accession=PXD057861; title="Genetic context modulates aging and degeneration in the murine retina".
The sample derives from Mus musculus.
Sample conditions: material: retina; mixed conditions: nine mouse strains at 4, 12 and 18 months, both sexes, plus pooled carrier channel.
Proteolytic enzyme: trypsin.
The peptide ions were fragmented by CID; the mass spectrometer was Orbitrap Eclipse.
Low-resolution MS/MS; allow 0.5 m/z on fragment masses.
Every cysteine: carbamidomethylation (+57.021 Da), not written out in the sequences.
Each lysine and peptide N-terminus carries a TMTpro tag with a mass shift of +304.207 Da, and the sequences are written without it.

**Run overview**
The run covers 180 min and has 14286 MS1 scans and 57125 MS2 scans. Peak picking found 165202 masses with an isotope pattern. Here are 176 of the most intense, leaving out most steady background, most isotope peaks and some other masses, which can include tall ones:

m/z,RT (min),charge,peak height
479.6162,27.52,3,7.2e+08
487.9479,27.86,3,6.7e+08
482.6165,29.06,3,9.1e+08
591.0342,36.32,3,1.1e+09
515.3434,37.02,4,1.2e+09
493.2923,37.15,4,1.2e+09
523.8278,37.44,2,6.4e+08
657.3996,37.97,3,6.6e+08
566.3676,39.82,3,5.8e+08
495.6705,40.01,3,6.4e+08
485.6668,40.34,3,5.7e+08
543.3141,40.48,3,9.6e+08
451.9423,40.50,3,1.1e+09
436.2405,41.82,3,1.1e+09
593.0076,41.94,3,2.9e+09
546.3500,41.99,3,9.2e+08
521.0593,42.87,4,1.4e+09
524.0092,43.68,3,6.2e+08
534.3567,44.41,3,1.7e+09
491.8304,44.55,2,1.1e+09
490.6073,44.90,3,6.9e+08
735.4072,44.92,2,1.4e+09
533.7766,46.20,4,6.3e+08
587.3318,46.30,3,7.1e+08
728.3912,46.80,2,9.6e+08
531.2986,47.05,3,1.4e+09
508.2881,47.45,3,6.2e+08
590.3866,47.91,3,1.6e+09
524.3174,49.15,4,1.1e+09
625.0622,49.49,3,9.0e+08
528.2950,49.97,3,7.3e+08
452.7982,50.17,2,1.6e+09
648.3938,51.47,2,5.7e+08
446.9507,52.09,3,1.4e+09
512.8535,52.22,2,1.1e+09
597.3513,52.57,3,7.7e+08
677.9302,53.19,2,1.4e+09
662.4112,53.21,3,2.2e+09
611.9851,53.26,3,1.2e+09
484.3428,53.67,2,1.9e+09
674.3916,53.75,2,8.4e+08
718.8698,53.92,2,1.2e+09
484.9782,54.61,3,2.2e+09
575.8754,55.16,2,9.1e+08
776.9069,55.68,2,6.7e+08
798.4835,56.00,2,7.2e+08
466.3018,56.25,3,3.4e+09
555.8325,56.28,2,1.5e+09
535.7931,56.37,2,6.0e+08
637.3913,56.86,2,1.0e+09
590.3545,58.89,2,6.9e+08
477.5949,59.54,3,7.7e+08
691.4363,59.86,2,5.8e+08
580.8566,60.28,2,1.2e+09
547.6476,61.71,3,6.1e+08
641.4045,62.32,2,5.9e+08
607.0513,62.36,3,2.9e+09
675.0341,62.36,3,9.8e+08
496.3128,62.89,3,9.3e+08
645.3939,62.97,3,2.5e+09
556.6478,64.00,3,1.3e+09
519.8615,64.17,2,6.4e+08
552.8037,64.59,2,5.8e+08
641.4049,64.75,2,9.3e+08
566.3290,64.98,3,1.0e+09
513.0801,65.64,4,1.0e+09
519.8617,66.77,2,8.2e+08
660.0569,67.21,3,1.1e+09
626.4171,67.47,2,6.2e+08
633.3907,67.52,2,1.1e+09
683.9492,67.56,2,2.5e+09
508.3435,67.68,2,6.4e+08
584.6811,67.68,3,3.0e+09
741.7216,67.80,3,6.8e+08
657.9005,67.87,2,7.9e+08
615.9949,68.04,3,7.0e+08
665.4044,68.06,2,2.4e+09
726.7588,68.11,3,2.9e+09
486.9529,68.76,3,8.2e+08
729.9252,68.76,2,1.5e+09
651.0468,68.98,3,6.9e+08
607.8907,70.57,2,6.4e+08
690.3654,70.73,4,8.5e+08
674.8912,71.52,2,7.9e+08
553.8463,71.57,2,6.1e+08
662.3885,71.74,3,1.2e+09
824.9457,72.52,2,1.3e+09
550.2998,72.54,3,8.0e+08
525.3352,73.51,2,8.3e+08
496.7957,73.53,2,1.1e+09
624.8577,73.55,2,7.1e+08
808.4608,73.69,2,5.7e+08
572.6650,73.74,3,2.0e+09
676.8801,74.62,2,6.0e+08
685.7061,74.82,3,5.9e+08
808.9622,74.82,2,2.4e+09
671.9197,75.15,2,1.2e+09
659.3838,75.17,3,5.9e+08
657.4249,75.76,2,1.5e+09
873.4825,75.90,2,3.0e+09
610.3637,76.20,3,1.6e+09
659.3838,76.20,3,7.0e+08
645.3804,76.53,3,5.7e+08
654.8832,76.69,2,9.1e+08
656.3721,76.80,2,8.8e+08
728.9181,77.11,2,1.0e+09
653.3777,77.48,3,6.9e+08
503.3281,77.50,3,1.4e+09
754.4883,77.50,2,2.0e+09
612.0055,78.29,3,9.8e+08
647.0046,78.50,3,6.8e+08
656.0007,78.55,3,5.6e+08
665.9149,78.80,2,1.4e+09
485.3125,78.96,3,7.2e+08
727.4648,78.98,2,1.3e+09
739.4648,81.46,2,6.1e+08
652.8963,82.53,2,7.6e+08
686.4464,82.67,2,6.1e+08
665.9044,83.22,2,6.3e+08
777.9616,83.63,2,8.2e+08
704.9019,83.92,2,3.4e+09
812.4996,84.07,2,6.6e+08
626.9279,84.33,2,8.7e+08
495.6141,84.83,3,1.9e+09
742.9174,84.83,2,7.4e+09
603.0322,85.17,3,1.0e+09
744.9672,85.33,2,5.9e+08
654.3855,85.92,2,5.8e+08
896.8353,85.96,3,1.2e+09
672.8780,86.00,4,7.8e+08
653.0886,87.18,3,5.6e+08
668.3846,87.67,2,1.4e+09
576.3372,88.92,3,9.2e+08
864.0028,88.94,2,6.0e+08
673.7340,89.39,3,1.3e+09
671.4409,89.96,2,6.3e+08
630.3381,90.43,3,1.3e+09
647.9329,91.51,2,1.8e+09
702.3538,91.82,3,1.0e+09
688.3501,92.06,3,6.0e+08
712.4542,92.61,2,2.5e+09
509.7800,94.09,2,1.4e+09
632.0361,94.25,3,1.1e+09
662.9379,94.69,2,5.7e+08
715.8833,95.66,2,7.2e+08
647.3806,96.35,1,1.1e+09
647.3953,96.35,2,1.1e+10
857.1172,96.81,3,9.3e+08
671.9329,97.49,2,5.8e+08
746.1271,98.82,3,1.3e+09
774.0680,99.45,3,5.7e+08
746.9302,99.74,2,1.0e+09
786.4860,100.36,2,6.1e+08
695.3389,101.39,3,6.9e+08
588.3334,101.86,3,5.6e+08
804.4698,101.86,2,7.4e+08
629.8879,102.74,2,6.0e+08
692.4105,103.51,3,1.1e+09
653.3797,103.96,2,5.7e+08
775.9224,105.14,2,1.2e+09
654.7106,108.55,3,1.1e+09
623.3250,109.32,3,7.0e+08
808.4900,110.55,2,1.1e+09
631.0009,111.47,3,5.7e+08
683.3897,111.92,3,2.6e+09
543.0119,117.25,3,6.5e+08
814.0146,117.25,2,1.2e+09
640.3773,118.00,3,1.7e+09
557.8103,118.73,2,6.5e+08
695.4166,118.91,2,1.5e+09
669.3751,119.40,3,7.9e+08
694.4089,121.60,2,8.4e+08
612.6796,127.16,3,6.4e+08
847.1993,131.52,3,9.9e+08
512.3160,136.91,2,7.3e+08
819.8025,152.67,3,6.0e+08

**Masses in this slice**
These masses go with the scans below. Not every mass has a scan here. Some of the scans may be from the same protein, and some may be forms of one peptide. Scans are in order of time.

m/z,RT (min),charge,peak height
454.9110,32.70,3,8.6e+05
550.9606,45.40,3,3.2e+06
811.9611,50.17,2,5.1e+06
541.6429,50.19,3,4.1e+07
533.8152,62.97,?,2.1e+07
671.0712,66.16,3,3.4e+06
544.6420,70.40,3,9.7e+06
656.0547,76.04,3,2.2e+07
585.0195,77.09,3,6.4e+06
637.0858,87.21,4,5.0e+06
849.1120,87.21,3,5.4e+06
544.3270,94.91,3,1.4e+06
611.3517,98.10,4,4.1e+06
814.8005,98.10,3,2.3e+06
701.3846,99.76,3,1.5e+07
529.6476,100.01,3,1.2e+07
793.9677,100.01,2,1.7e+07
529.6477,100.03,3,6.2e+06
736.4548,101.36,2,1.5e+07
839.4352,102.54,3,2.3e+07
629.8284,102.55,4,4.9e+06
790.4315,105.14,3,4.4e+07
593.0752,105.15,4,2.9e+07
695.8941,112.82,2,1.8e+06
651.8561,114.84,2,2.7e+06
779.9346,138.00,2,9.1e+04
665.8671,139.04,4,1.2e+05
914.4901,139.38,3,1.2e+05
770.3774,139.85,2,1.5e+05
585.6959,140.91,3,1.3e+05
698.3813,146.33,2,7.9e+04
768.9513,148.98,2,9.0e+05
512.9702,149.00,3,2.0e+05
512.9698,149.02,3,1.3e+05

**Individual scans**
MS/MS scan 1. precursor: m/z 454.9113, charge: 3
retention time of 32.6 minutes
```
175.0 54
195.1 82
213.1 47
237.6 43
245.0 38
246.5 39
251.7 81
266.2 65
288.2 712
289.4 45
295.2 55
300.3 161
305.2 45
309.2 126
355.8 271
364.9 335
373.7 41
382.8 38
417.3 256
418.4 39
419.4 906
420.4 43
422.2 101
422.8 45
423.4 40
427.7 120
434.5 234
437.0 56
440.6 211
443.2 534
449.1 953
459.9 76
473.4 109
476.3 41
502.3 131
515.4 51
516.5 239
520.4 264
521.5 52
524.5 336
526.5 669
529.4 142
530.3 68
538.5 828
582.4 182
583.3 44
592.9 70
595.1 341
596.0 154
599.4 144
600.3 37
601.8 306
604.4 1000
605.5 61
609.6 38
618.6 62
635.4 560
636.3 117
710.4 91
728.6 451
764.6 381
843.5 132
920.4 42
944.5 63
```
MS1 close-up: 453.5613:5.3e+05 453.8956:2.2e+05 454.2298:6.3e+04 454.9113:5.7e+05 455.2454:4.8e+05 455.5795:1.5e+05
Explained peaks: y1 (175.0), y5 2+ (309.2), b5-H2O 2+ or y6-H2O 2+ (364.9), y3 or y7 2+ (417.3), precursor-H2O 3+ (449.1), b2 (473.4), a3 (502.3), b9 2+ (595.1), b4-H2O or y5-H2O (599.4)
Potential peptides:
* APGSEEAIER (0.75)
Source protein: Kinesin-like protein KIF1A (Kif1a, P33173), if the peptide is right

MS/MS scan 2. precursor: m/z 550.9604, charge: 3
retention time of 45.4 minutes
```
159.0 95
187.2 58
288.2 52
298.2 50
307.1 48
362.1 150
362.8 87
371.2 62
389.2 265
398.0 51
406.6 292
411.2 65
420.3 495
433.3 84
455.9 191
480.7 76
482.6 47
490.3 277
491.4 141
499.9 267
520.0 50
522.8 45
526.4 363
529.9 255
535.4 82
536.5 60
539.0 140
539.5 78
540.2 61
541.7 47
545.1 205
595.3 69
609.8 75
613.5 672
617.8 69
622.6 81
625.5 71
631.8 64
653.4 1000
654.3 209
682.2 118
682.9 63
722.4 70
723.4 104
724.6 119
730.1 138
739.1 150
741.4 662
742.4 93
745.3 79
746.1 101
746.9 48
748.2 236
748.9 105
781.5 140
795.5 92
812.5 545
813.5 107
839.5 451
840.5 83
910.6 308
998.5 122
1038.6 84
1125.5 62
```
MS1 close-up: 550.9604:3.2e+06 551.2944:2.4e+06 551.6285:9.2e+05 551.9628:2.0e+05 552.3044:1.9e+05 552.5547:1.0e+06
Explained peaks: y2 (288.2), y5-H2O 2+ (298.2), y5 2+ (307.1), y3 (389.2), y7 2+ (406.6), b4 2+ (420.3), b1 (433.3), b5 2+ (455.9), b2 (490.3), y8 2+ (499.9), b6 2+ (520.0), y4 (526.4), precursor-H2O 3+ (545.1), y10 2+ (609.8), y5 (613.5), b8 2+ (631.8), b3 (653.4), b3 isotope (654.3), b9 2+ (682.2), y6-H2O (723.4), b10-H2O 2+ (730.1), b10 2+ (739.1), y6 (741.4), y6 isotope (742.4), y7 (812.5), y7 isotope (813.5), b4 (839.5), b4 isotope (840.5), b5 (910.6), y8 (998.5), b6 (1038.6), b7 (1125.5)
Potential peptides:
* QGYWAQSHTLR (0.99)
Source protein: TBC1 domain family member 24 (Tbc1d24, Q3UUG6)

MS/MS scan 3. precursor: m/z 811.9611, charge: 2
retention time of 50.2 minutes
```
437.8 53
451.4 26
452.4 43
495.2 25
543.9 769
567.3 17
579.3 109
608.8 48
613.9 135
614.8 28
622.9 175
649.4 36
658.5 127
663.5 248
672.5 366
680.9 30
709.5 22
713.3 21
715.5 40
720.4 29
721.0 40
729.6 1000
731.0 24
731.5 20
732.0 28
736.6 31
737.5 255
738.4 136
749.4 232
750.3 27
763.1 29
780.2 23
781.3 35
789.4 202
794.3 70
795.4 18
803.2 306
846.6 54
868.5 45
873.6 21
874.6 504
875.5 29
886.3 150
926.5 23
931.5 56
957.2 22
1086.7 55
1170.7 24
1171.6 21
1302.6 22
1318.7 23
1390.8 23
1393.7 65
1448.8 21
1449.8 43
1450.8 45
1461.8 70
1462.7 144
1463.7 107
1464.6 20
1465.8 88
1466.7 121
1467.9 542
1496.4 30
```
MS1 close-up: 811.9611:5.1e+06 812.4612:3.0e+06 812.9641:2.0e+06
Explained peaks: b4 2+ (543.9), b5 2+ (579.3), b6-H2O 2+ (613.9), b6 2+ (622.9), b7-H2O 2+ (663.5), b7 2+ (672.5), a1 (709.5), b8 2+ (729.6), b1 (737.5), b1 isotope (738.4), y7 (749.4), y7 isotope (750.3), precursor-H2O 2+ (803.2), a2 (846.6), y8-H2O (868.5), b2 (874.6), b2 isotope (875.5), y8 (886.3), b4 (1086.7)
Potential peptides:
* KHPDASVNF (0.99)
Source protein: High mobility group protein B1 (Hmgb1, P63158)

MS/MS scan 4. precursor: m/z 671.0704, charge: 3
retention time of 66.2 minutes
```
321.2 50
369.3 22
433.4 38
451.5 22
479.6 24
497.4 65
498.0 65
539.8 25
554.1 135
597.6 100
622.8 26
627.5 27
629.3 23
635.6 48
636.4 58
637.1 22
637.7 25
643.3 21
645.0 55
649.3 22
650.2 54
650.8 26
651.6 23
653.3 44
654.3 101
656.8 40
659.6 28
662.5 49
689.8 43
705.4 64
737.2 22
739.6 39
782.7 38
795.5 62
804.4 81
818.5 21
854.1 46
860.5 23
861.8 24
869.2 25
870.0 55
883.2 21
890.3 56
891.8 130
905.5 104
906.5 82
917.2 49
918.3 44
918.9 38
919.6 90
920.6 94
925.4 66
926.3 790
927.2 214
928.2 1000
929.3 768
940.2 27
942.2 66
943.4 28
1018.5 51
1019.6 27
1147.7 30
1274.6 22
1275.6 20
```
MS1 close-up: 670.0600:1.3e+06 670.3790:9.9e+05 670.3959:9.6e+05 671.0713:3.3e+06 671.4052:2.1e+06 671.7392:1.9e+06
Explained peaks: b4 2+ (554.1), b5 2+ (597.6), b6 2+ (654.3), y6 (705.4), b9 2+ (804.4), y7 (818.5), y8 (905.5), y9 (1018.5), y9 isotope (1019.6), y11 (1274.6), y11 isotope (1275.6)
Potential peptides:
* KQQISLATQMVR (0.98)
Source protein: T-complex protein 1 subunit epsilon (Cct5, P80316)

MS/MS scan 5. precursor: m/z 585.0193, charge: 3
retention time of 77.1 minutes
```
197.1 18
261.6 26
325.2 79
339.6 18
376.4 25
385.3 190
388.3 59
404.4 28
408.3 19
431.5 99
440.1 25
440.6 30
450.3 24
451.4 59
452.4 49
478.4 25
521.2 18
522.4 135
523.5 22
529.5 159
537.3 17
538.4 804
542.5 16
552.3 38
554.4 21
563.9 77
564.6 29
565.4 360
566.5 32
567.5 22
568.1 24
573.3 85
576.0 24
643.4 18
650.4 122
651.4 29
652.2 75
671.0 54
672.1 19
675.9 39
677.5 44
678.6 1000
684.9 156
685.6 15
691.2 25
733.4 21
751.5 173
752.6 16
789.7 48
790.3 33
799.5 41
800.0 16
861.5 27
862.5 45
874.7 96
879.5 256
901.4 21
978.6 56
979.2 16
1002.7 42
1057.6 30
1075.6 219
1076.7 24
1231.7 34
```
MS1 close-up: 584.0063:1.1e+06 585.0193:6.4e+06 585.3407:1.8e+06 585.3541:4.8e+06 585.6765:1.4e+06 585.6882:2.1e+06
Explained peaks: y6 2+ (376.4), y3 (385.3), y7-H2O 2+ (431.5), b1 (452.4), y4 (522.4), y4 isotope (523.5), y9-H2O 2+ (529.5), y9 2+ (538.4), b2 (565.4), b2 isotope (566.5), y5 (650.4), b3 (678.6), b9 2+ (684.9), y6 (751.5), y6 isotope (752.6), y7-H2O (861.5), y7-NH3 (862.5), b5 (874.7), y7 (879.5), y8 (978.6), b6 (1002.7), y9-H2O (1057.6), y9 (1075.6), y9 isotope (1076.7), b8 (1231.7)
Potential peptides:
* FLIPVQTQHPIR (0.99)
Source protein: Glucose-6-phosphate isomerase (Gpi, P06745)

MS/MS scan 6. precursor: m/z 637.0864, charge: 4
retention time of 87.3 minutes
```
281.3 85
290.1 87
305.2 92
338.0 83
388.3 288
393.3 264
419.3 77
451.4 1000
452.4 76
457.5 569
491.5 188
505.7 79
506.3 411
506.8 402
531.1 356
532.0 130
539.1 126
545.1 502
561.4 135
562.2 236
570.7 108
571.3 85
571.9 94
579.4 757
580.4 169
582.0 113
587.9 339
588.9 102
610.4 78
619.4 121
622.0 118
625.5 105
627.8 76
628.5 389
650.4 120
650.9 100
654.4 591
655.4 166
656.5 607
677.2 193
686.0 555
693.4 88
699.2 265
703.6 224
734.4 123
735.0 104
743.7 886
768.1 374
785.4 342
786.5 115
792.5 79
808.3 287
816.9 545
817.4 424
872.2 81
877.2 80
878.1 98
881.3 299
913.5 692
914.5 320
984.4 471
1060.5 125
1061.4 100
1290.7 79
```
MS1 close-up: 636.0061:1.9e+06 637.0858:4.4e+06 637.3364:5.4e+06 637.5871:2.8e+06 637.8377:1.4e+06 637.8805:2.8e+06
Explained peaks: y1 (451.4), y1 isotope (452.4), y8 3+ (545.1), y2-H2O (561.4), y2 (579.4), y2 isotope (580.4), y9 3+ (587.9), y5 2+ (628.5), b2 (654.4), b2 isotope (655.4), y6 2+ (686.0), b8 2+ (703.6), y7-H2O 2+ (734.4), y7 2+ (743.7), b9 2+ (768.1), b3 (785.4), b3 isotope (786.5), y8 2+ (816.9), y9-H2O 2+ (872.2), y9 2+ (881.3), b4 (913.5), b4 isotope (914.5), b10 2+ (984.4), b5 (1060.5), b5 isotope (1061.4), b7 (1290.7)
Potential peptides:
* WYMQFDDDEKQK (0.99)
Source protein: AP-2 complex subunit sigma (Ap2s1, P62743)

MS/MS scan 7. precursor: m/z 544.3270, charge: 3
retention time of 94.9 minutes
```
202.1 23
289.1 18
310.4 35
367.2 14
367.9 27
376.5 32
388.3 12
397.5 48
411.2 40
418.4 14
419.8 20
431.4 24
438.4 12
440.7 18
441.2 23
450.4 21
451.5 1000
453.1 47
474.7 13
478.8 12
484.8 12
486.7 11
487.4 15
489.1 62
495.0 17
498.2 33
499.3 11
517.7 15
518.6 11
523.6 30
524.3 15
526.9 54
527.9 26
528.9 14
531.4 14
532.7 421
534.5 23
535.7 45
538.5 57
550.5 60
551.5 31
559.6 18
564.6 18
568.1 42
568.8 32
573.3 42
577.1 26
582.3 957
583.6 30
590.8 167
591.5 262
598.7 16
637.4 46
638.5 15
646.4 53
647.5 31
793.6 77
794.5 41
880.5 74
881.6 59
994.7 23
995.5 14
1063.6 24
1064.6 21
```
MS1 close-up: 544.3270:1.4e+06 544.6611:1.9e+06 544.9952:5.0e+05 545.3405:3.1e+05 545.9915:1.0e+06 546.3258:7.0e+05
Explained peaks: y4 2+ (376.5), y5 2+ (419.8), y1 (451.5), b7-H2O 2+ (532.7), y2 (550.5), b8-H2O 2+ (582.3), b8 2+ (590.8), y3 (637.4), y3 isotope (638.5), b3 (646.4), b4 (793.6), b4 isotope (794.5), b5 (880.5), b6 (994.7), b6 isotope (995.5), b7-H2O (1063.6)
Potential peptides:
* LIDFSNSVK (0.99)
Source protein: Plastin-3 (Pls3, B1AX58)

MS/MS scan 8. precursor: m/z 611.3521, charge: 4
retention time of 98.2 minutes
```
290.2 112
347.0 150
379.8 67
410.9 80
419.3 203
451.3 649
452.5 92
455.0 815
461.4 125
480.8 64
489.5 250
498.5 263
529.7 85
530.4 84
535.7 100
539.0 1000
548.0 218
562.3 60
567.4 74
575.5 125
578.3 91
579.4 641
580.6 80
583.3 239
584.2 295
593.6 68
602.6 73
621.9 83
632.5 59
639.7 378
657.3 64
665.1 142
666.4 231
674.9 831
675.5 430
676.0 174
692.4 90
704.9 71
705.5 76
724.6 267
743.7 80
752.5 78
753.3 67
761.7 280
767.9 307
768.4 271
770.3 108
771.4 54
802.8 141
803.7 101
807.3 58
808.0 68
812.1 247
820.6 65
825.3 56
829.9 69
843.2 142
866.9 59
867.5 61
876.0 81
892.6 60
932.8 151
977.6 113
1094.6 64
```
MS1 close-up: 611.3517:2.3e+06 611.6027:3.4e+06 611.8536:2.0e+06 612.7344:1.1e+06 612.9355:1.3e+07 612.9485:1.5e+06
Explained peaks: y2 2+ (290.2), y3 2+ (347.0), y4 2+ (410.9), y1 (451.3), y1 isotope (452.5), b6 2+ (455.0), y5 2+ (461.4), b8-H2O 2+ (539.0), b8 2+ (548.0), y2-NH3 (562.3), b2 (567.4), y7 2+ (575.5), y2 (579.4), y2 isotope (580.6), b9 2+ (583.3), y8 2+ (639.7), b3 (666.4), y9 2+ (674.9), y3 (692.4), b11 2+ (704.9), y10 2+ (724.6), b12-H2O 2+ (752.5), b12 2+ (761.7), y11 2+ (767.9), b13 2+ (812.1), y4 (820.6), b14 2+ (876.0), b15 2+ (932.8), b7-H2O (977.6), b8 (1094.6)
Potential peptides:
* VYVGNASVAQDITQLQK (0.99)
Source protein: Dual specificity protein phosphatase 3 (Dusp3, Q9D7X3)

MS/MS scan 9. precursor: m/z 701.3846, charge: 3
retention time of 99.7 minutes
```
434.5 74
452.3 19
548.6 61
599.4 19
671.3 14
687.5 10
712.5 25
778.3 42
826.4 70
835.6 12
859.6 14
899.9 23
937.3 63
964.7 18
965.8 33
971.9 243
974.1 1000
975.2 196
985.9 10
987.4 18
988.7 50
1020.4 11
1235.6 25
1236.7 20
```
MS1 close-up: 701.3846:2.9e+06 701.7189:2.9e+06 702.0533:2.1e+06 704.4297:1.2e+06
Explained peaks: b1 (452.3), b2 (599.4), b3 (712.5), b4 (859.6), b7 (1235.6), b7 isotope (1236.7)
Potential peptides:
* FFLFCSEYRPK (0.90)
Source protein: High mobility group protein B1 (Hmgb1, P63158)

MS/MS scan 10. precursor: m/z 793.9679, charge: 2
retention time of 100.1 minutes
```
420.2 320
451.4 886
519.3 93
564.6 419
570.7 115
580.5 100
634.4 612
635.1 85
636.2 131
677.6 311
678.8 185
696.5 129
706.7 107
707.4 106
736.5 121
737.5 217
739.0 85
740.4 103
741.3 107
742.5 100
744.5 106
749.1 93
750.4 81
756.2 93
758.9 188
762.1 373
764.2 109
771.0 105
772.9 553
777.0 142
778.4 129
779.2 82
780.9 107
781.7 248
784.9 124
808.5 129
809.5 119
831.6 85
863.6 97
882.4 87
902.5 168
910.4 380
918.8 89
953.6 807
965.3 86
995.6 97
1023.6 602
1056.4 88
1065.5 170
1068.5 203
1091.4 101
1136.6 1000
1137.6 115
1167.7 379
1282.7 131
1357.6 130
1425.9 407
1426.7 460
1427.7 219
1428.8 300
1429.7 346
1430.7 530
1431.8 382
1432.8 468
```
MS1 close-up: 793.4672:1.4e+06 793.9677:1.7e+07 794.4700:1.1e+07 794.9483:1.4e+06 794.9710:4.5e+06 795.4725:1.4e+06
Explained peaks: b1 (420.2), y1 (451.4), b2 (519.3), y2 (564.6), b3 (634.4), y3 (677.6), precursor-H2O 2+ (784.9), b5 (910.4), y5 (953.6), a6 (995.6), b6 (1023.6), y6 (1068.5), b7 (1136.6), b7 isotope (1137.6), y7 (1167.7)
Potential peptides:
* DVDFELIK (0.99)
Source protein: T-complex protein 1 subunit epsilon (Cct5, P80316)

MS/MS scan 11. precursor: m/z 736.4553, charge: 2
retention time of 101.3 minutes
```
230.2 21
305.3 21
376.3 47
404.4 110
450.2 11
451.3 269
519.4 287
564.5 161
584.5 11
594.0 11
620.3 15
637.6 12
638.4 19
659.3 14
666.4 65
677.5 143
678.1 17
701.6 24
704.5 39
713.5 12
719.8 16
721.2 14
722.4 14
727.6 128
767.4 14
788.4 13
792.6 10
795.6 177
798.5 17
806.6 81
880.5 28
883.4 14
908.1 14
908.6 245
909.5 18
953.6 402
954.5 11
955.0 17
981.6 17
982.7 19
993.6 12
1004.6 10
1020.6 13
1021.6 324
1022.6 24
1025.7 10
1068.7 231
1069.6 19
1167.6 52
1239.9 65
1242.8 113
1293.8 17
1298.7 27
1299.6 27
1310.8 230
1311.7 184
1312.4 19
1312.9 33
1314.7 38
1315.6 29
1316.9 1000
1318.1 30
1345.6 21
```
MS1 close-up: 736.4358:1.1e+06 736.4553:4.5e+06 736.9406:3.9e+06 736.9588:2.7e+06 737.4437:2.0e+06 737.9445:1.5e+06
Relative to scan 10, this peptide measures about 115.03 Da lighter. Recurring here: that scan's y1, y2, y3, y5 and y6. Shifted by that mass: scan 10's b2 to 404.4 (b1 here), b3 to 519.4 (b2 here), b5 to 795.6 (b4 here), b6 to 908.6 (b5 here), b7 to 1021.6 (b6 here).
Explained peaks: a1 (376.3), b1 (404.4), y1 (451.3), b2 (519.4), y2 (564.5), b3 (666.4), y3 (677.5), precursor-H2O 2+ (727.6), b4 (795.6), y4 (806.6), a5 (880.5), b5 (908.6), b5 isotope (909.5), y5 (953.6), y5 isotope (954.5), b6 (1021.6), b6 isotope (1022.6), y6 (1068.7), y6 isotope (1069.6)
Potential peptides:
* VDFELIK (0.99)
Source protein: T-complex protein 1 subunit epsilon (Cct5, P80316)

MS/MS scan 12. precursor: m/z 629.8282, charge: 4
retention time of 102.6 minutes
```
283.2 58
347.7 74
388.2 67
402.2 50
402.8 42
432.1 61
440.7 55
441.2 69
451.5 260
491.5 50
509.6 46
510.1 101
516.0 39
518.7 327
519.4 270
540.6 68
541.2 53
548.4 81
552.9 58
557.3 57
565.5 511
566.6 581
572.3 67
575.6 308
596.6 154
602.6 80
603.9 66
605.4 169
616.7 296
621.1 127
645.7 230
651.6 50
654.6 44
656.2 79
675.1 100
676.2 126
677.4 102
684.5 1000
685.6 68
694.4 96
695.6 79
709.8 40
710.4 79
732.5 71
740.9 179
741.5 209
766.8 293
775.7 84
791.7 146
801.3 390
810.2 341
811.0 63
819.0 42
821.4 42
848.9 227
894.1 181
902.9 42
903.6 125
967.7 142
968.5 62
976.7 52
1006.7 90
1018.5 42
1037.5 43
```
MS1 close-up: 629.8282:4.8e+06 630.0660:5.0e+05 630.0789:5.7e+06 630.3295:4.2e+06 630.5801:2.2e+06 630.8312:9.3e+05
Explained peaks: y1 (451.5), b1 (491.5), y2-NH3 (548.4), y2 (565.5), b7 2+ (575.6), b8 2+ (603.9), b2 (605.4), b9-H2O 2+ (645.7), b9 2+ (654.6), y8 2+ (656.2), y9 2+ (684.5), y3 (694.4), y10 2+ (740.9), b11 2+ (775.7), y11 2+ (791.7), b12-H2O 2+ (810.2), b12 2+ (819.0), y12 2+ (848.9), y5 (967.7), b14 2+ (976.7)
Potential peptides:
* WNTDNTLGTEISWENK (0.99)
Source protein: Non-selective voltage-gated ion channel VDAC3 (Vdac3, Q60931)

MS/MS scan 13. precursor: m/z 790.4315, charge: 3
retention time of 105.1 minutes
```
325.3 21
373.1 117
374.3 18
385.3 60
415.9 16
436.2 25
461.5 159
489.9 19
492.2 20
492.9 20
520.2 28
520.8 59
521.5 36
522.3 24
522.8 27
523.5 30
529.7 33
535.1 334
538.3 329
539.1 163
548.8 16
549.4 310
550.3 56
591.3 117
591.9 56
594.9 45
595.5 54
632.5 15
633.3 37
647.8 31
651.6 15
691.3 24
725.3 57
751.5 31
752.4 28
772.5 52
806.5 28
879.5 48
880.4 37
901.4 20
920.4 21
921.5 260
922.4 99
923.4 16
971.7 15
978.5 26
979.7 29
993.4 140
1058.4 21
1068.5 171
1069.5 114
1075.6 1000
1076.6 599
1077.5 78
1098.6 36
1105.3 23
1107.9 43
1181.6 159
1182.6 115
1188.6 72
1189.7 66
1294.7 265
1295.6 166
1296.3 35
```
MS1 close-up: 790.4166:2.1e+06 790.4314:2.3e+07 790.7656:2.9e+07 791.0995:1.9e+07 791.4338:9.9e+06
Compared with scan 5, this peptide measures about 616.24 Da heavier. The peaks in common include scan 5's y3, y6, y7, y8, y9 and y9 2+. Shifted by that mass, divided by the ion's charge: scan 5's b1 to 1068.5 (b6 here), b2 to 1181.6 (b7 here), b3 to 1294.7 (b8 here), b9 2+ to 993.4 (b14 2+ here).
Explained peaks: y3 (385.3), b1 (436.2), b5 2+ (461.5), b6 2+ (535.1), y9 2+ (538.3), b2 (549.4), b2 isotope (550.3), b7 2+ (591.3), y10 2+ (594.9), b8 2+ (647.8), y6 (751.5), b4 (806.5), y7 (879.5), b5 (921.5), b5 isotope (922.4), y8 (978.5), b14 2+ (993.4), b6 (1068.5), b6 isotope (1069.5), y9 (1075.6), y9 isotope (1076.6), b7 (1181.6), b7 isotope (1182.6), y10 (1188.6), y10 isotope (1189.7), b8 (1294.7), b8 isotope (1295.6)
Potential peptides:
* MIPCDFLIPVQTQHPIR (0.99)
Source protein: Glucose-6-phosphate isomerase (Gpi, P06745)

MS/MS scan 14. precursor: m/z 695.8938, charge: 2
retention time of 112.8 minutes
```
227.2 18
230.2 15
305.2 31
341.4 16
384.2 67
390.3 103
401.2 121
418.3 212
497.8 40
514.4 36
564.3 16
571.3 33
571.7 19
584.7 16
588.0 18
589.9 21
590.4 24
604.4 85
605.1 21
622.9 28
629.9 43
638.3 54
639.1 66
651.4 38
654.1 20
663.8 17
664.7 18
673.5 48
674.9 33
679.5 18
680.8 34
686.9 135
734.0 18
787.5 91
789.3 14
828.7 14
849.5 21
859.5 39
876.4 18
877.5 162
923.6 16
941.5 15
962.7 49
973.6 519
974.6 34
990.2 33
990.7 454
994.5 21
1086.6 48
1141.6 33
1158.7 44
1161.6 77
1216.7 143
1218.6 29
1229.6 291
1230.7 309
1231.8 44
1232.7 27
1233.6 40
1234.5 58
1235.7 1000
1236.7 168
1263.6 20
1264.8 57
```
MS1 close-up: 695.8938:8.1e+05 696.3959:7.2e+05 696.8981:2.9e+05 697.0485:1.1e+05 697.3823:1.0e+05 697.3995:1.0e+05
Explained peaks: y3-NH3 (384.2), a1 (390.3), y3 (401.2), b1 (418.3), y4 (514.4), b2 (604.4), b3-H2O (673.5), precursor-H2O 2+ (686.9), y6 (787.5), a4 (849.5), b4-H2O (859.5), b4 (877.5), a5 (962.7), y7 (973.6), y7 isotope (974.6), b5 (990.7), b7 (1216.7)
Potential peptides:
* IWSWIPER (0.98)
Source protein: TBC1 domain family member 24 (Tbc1d24, Q3UUG6)

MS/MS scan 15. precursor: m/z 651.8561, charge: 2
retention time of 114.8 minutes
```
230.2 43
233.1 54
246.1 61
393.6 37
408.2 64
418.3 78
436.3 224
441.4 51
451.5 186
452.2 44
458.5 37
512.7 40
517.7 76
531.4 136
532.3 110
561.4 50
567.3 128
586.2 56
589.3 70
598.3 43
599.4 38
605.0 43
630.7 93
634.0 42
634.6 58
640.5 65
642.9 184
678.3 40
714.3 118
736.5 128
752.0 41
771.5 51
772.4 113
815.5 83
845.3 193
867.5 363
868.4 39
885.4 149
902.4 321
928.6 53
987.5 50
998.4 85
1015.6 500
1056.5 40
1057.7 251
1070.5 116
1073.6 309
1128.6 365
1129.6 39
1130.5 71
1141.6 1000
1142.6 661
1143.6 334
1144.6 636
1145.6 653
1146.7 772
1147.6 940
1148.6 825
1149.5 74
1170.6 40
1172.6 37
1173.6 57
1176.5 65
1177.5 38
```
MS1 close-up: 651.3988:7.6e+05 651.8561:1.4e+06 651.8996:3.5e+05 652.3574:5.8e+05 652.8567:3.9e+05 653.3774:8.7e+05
Explained peaks: a1 (408.2), b1 (436.3), y4 (458.5), b2 (567.3), y5 (589.3), precursor-H2O 2+ (642.9), b3 (714.3), y6 (736.5), b4 (845.3), y7 (867.5), y7 isotope (868.4), b5-NH3 (885.4), b5 (902.4), a6 (987.5), b6 (1015.6), b7 (1128.6), b7 isotope (1129.6)
Potential peptides:
* MMFMGLIR (0.99)
Source protein: Peroxiredoxin-like 2A (Prxl2a, Q9CYH2)

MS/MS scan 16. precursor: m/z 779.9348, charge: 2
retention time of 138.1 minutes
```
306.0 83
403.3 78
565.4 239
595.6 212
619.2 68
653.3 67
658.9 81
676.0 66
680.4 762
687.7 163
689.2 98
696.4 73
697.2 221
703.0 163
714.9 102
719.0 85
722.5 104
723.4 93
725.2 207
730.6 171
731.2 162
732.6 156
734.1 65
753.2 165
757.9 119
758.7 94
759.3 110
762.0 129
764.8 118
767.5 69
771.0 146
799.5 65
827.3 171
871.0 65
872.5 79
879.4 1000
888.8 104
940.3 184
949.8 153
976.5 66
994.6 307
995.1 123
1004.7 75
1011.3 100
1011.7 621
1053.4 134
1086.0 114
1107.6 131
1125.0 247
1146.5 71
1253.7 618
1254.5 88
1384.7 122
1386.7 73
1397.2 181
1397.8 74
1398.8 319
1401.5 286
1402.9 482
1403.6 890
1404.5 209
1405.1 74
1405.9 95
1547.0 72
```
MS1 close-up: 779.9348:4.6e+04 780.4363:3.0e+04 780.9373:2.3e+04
Explained peaks: y2 (306.0), b2 (565.4), y5 (619.2), b3 (680.4), y6 (732.6), precursor-H2O 2+ (771.0), a4 (799.5), b4 (827.3), y7 (879.4), b5 (940.3), y8-H2O (976.5), y8 (994.6), b6 (1011.7), y9 (1107.6), b8 (1253.7), b9 (1384.7)
Potential peptides:
* FIDFLAIEMR (0.99)
Source protein: Laminin subunit alpha-2 (Lama2, Q60675)

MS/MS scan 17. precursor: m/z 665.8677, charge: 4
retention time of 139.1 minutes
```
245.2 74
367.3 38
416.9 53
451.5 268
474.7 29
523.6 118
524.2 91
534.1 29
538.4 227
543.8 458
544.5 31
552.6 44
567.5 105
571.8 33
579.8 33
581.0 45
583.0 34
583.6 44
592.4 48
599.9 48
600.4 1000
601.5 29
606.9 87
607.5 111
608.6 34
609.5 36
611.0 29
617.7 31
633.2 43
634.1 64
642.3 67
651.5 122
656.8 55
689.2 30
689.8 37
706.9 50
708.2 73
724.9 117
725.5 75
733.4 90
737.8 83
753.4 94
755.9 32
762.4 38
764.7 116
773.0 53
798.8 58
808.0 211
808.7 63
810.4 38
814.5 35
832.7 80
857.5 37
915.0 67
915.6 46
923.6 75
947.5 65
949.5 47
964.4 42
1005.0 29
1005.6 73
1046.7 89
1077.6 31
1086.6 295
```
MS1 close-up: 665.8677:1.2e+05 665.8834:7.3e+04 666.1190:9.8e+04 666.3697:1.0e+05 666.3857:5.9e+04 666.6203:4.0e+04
Explained peaks: y1 (451.5), b7 2+ (524.2), y2 (538.4), b8 2+ (567.5), y8 2+ (606.9), y3 (651.5), y10 2+ (706.9), b11 2+ (724.9), b4 (733.4), b12 2+ (753.4), y4 or y11 2+ (764.7), y12 2+ (808.0), b5 (832.7), y13 2+ (857.5), y14 2+ (915.0), b6 (947.5), b7 (1046.7)
Potential peptides:
* LTDVVDVSDEAGLDYLLSK (0.99)
Source protein: Synemin (Synm, Q70IV5)

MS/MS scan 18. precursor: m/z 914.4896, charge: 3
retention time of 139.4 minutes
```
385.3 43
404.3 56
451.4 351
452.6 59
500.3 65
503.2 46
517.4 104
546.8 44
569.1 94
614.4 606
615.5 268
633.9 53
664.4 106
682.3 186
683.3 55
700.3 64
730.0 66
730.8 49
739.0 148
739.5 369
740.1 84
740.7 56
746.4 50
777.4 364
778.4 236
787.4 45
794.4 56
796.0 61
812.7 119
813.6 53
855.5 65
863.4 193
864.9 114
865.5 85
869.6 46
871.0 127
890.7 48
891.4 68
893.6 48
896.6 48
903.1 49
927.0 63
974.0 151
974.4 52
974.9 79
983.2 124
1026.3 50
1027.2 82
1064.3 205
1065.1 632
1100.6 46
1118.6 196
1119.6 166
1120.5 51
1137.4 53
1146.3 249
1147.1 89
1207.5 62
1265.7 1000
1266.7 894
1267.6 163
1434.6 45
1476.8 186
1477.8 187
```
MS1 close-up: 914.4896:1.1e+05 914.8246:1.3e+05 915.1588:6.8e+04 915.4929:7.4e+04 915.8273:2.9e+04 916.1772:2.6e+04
Explained peaks: b1 (404.3), y1 (451.4), b2 (517.4), y6 2+ (546.8), y2 (614.4), y2 isotope (615.5), b3 (664.4), b9 2+ or y9-NH3 2+ (682.3), y10-H2O 2+ (730.0), y10 2+ (739.0), y3 (777.4), y3 isotope (778.4), y11 2+ (812.7), b15-H2O 2+ (974.0), b15 2+ (983.2), b7-H2O (1100.6), b7 (1118.6), b7 isotope (1119.6), b17 2+ (1146.3), y7 (1207.5), b8 (1265.7), b8 isotope (1266.7), y10 (1476.8), y10 isotope (1477.8)
Potential peptides:
* VLFEDPLFPATDDSLYYK (0.99)
Source protein: Calpain-5 (Capn5, O08688)

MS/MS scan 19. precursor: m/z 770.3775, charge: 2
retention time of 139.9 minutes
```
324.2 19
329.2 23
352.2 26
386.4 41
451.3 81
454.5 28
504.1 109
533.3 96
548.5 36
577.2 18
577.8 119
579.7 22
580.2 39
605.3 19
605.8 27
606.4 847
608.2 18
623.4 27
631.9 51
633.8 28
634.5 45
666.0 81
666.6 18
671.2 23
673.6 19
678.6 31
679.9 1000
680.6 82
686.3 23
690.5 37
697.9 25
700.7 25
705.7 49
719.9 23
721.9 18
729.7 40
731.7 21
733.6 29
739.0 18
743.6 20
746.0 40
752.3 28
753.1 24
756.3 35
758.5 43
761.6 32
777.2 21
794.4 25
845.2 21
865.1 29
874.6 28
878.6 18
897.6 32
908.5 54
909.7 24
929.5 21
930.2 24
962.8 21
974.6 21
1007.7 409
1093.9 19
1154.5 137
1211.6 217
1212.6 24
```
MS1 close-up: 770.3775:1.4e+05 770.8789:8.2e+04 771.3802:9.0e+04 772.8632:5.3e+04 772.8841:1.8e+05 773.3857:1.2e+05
Explained peaks: y2 (329.2), y4 (533.3), b4 (908.5), b5 (1007.7), b6 (1154.5), b7 (1211.6), b7 isotope (1212.6)
Potential peptides:
* YYNYVFGFY (0.99)
Source protein: Beta-hexosaminidase subunit beta (Hexb, P20060)

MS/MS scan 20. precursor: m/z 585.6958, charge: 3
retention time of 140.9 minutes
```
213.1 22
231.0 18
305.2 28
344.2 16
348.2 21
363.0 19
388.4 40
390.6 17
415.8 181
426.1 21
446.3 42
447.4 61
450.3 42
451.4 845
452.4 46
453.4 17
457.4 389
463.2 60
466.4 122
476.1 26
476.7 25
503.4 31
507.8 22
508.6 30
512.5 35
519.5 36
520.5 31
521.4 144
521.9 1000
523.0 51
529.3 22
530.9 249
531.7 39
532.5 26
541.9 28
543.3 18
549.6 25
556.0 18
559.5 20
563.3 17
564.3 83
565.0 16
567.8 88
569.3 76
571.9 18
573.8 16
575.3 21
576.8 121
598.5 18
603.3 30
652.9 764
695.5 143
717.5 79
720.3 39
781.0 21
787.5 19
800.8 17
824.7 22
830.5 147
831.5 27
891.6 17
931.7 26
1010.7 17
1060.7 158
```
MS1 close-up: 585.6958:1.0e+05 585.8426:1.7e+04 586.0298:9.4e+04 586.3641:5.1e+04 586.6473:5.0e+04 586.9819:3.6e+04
Explained peaks: y3 2+ (348.2), b4 2+ (415.8), y1 (451.4), y1 isotope (452.4), b5-H2O 2+ (457.4), b5 2+ (466.4), b6-H2O 2+ (521.9), b6 2+ (530.9), y7-H2O 2+ or y7-NH3 2+ (567.8), y7 2+ (576.8), b8 2+ (652.9), y3 (695.5), b3 (717.5), y4 (824.7), b4 (830.5), b4 isotope (831.5), b5 (931.7), b6 (1060.7)
Potential peptides:
* WIIITELMK (0.99)
Source protein: NADH-ubiquinone oxidoreductase chain 2 (mt-Nd2, P03893)

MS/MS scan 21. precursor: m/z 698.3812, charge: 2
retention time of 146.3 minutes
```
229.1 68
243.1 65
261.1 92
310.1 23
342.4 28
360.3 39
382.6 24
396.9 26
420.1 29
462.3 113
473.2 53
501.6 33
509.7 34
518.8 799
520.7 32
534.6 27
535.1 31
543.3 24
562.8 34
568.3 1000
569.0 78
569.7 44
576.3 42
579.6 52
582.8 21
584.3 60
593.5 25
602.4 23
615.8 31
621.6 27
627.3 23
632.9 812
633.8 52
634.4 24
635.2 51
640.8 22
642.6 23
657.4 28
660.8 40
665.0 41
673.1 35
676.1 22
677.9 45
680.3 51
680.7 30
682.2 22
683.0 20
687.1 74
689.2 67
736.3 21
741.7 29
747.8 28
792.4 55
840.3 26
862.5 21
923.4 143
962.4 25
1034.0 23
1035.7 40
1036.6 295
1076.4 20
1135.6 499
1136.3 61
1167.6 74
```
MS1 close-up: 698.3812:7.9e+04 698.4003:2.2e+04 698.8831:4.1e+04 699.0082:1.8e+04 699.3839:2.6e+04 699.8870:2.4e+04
Explained peaks: y2-H2O (243.1), y2 (261.1), y3 (360.3), y4 (473.2), b4 (792.4), b5 (923.4), y8 (962.4), b6 (1036.6), b7 (1135.6)
Potential peptides:
* EVMQMLVEL (0.99)
Source protein: Glucose-6-phosphate isomerase (Gpi, P06745)

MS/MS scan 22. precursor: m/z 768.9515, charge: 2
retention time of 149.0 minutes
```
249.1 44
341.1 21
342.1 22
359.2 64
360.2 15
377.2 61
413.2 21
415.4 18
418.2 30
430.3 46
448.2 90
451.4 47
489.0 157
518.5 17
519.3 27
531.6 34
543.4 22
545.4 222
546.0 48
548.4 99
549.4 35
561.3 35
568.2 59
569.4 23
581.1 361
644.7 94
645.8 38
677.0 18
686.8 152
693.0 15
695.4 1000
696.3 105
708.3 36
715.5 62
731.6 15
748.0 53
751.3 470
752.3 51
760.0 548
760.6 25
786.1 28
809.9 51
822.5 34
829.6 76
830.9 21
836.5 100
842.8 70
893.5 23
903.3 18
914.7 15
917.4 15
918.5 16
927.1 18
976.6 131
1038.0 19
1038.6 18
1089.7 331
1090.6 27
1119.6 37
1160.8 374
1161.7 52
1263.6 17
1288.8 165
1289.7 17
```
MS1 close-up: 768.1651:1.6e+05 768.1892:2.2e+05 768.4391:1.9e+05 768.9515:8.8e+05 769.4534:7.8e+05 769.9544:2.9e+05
Explained peaks: y2 (249.1), y3-H2O (359.2), y3 (377.2), b1 (418.2), y4-H2O (430.3), y4 (448.2), y5-H2O (543.4), y5 (561.3), y6 (708.3), b4 (715.5), precursor-H2O 2+ (760.0), y7 (822.5), b5 (829.6), y8 (893.5), b6 (976.6), b7 (1089.7), b7 isotope (1090.6), y10 (1119.6), b8 (1160.8), b8 isotope (1161.7), b9 (1288.8), b9 isotope (1289.7)
Potential peptides:
* ILLANFLAQTE (0.99)
Source protein: Glucose-6-phosphate isomerase (Gpi, P06745)

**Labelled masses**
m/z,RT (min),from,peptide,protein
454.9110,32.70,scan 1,APGSEEAIER (uncertain),"Kif1a, if the peptide is right"
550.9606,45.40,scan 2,QGYWAQSHTLR,Tbc1d24
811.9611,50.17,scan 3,KHPDASVNF,Hmgb1
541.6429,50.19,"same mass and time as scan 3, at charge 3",KHPDASVNF,Hmgb1
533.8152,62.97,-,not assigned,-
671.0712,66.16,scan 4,KQQISLATQMVR,Cct5
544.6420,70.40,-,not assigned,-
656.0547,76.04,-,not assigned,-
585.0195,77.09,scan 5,FLIPVQTQHPIR,Gpi
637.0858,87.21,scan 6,WYMQFDDDEKQK,Ap2s1
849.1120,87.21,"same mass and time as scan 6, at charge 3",WYMQFDDDEKQK,Ap2s1
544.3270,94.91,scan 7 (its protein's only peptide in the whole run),LIDFSNSVK,Pls3 (rests on one peptide)
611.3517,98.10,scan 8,VYVGNASVAQDITQLQK,Dusp3
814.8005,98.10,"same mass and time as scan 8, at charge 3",VYVGNASVAQDITQLQK,Dusp3
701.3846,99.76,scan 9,FFLFCSEYRPK,Hmgb1
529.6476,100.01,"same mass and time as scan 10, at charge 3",DVDFELIK,Cct5
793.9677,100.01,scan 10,DVDFELIK,Cct5
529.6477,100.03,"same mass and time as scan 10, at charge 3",DVDFELIK,Cct5
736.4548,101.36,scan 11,VDFELIK,Cct5
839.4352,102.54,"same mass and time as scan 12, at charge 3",WNTDNTLGTEISWENK,Vdac3
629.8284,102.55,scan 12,WNTDNTLGTEISWENK,Vdac3
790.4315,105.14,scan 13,MIPCDFLIPVQTQHPIR,Gpi
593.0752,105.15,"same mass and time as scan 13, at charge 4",MIPCDFLIPVQTQHPIR,Gpi
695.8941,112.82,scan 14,IWSWIPER,Tbc1d24
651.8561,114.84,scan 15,MMFMGLIR,Prxl2a
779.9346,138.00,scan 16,FIDFLAIEMR,Lama2
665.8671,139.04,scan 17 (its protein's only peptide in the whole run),LTDVVDVSDEAGLDYLLSK,Synm (rests on one peptide)
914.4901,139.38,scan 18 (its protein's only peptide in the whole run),VLFEDPLFPATDDSLYYK,Capn5 (rests on one peptide)
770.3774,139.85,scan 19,YYNYVFGFY,Hexb
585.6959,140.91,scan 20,WIIITELMK,mt-Nd2
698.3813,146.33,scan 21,EVMQMLVEL,Gpi
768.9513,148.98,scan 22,ILLANFLAQTE,Gpi
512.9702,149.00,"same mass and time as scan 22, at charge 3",ILLANFLAQTE,Gpi
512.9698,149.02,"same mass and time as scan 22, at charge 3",ILLANFLAQTE,Gpi

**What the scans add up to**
- Scans 2 and 14: 2 peptides of TBC1 domain family member 24 (Tbc1d24, Q3UUG6). These scans cover residues 41-51 and 353-360 of its 561 residues.
- Scans 3 and 9: 2 peptides of High mobility group protein B1 (Hmgb1, P63158). These scans cover residues 30-38 and 102-112 of its 215 residues.
- Scans 4, 10 and 11: 3 peptides of T-complex protein 1 subunit epsilon (Cct5, P80316). These scans cover residues 203-210 and 514-525 of its 541 residues.
- Scans 5, 13, 21 and 22: 4 peptides of Glucose-6-phosphate isomerase (Gpi, P06745). These scans cover residues 63-71, 401-417 and 424-434 of its 558 residues.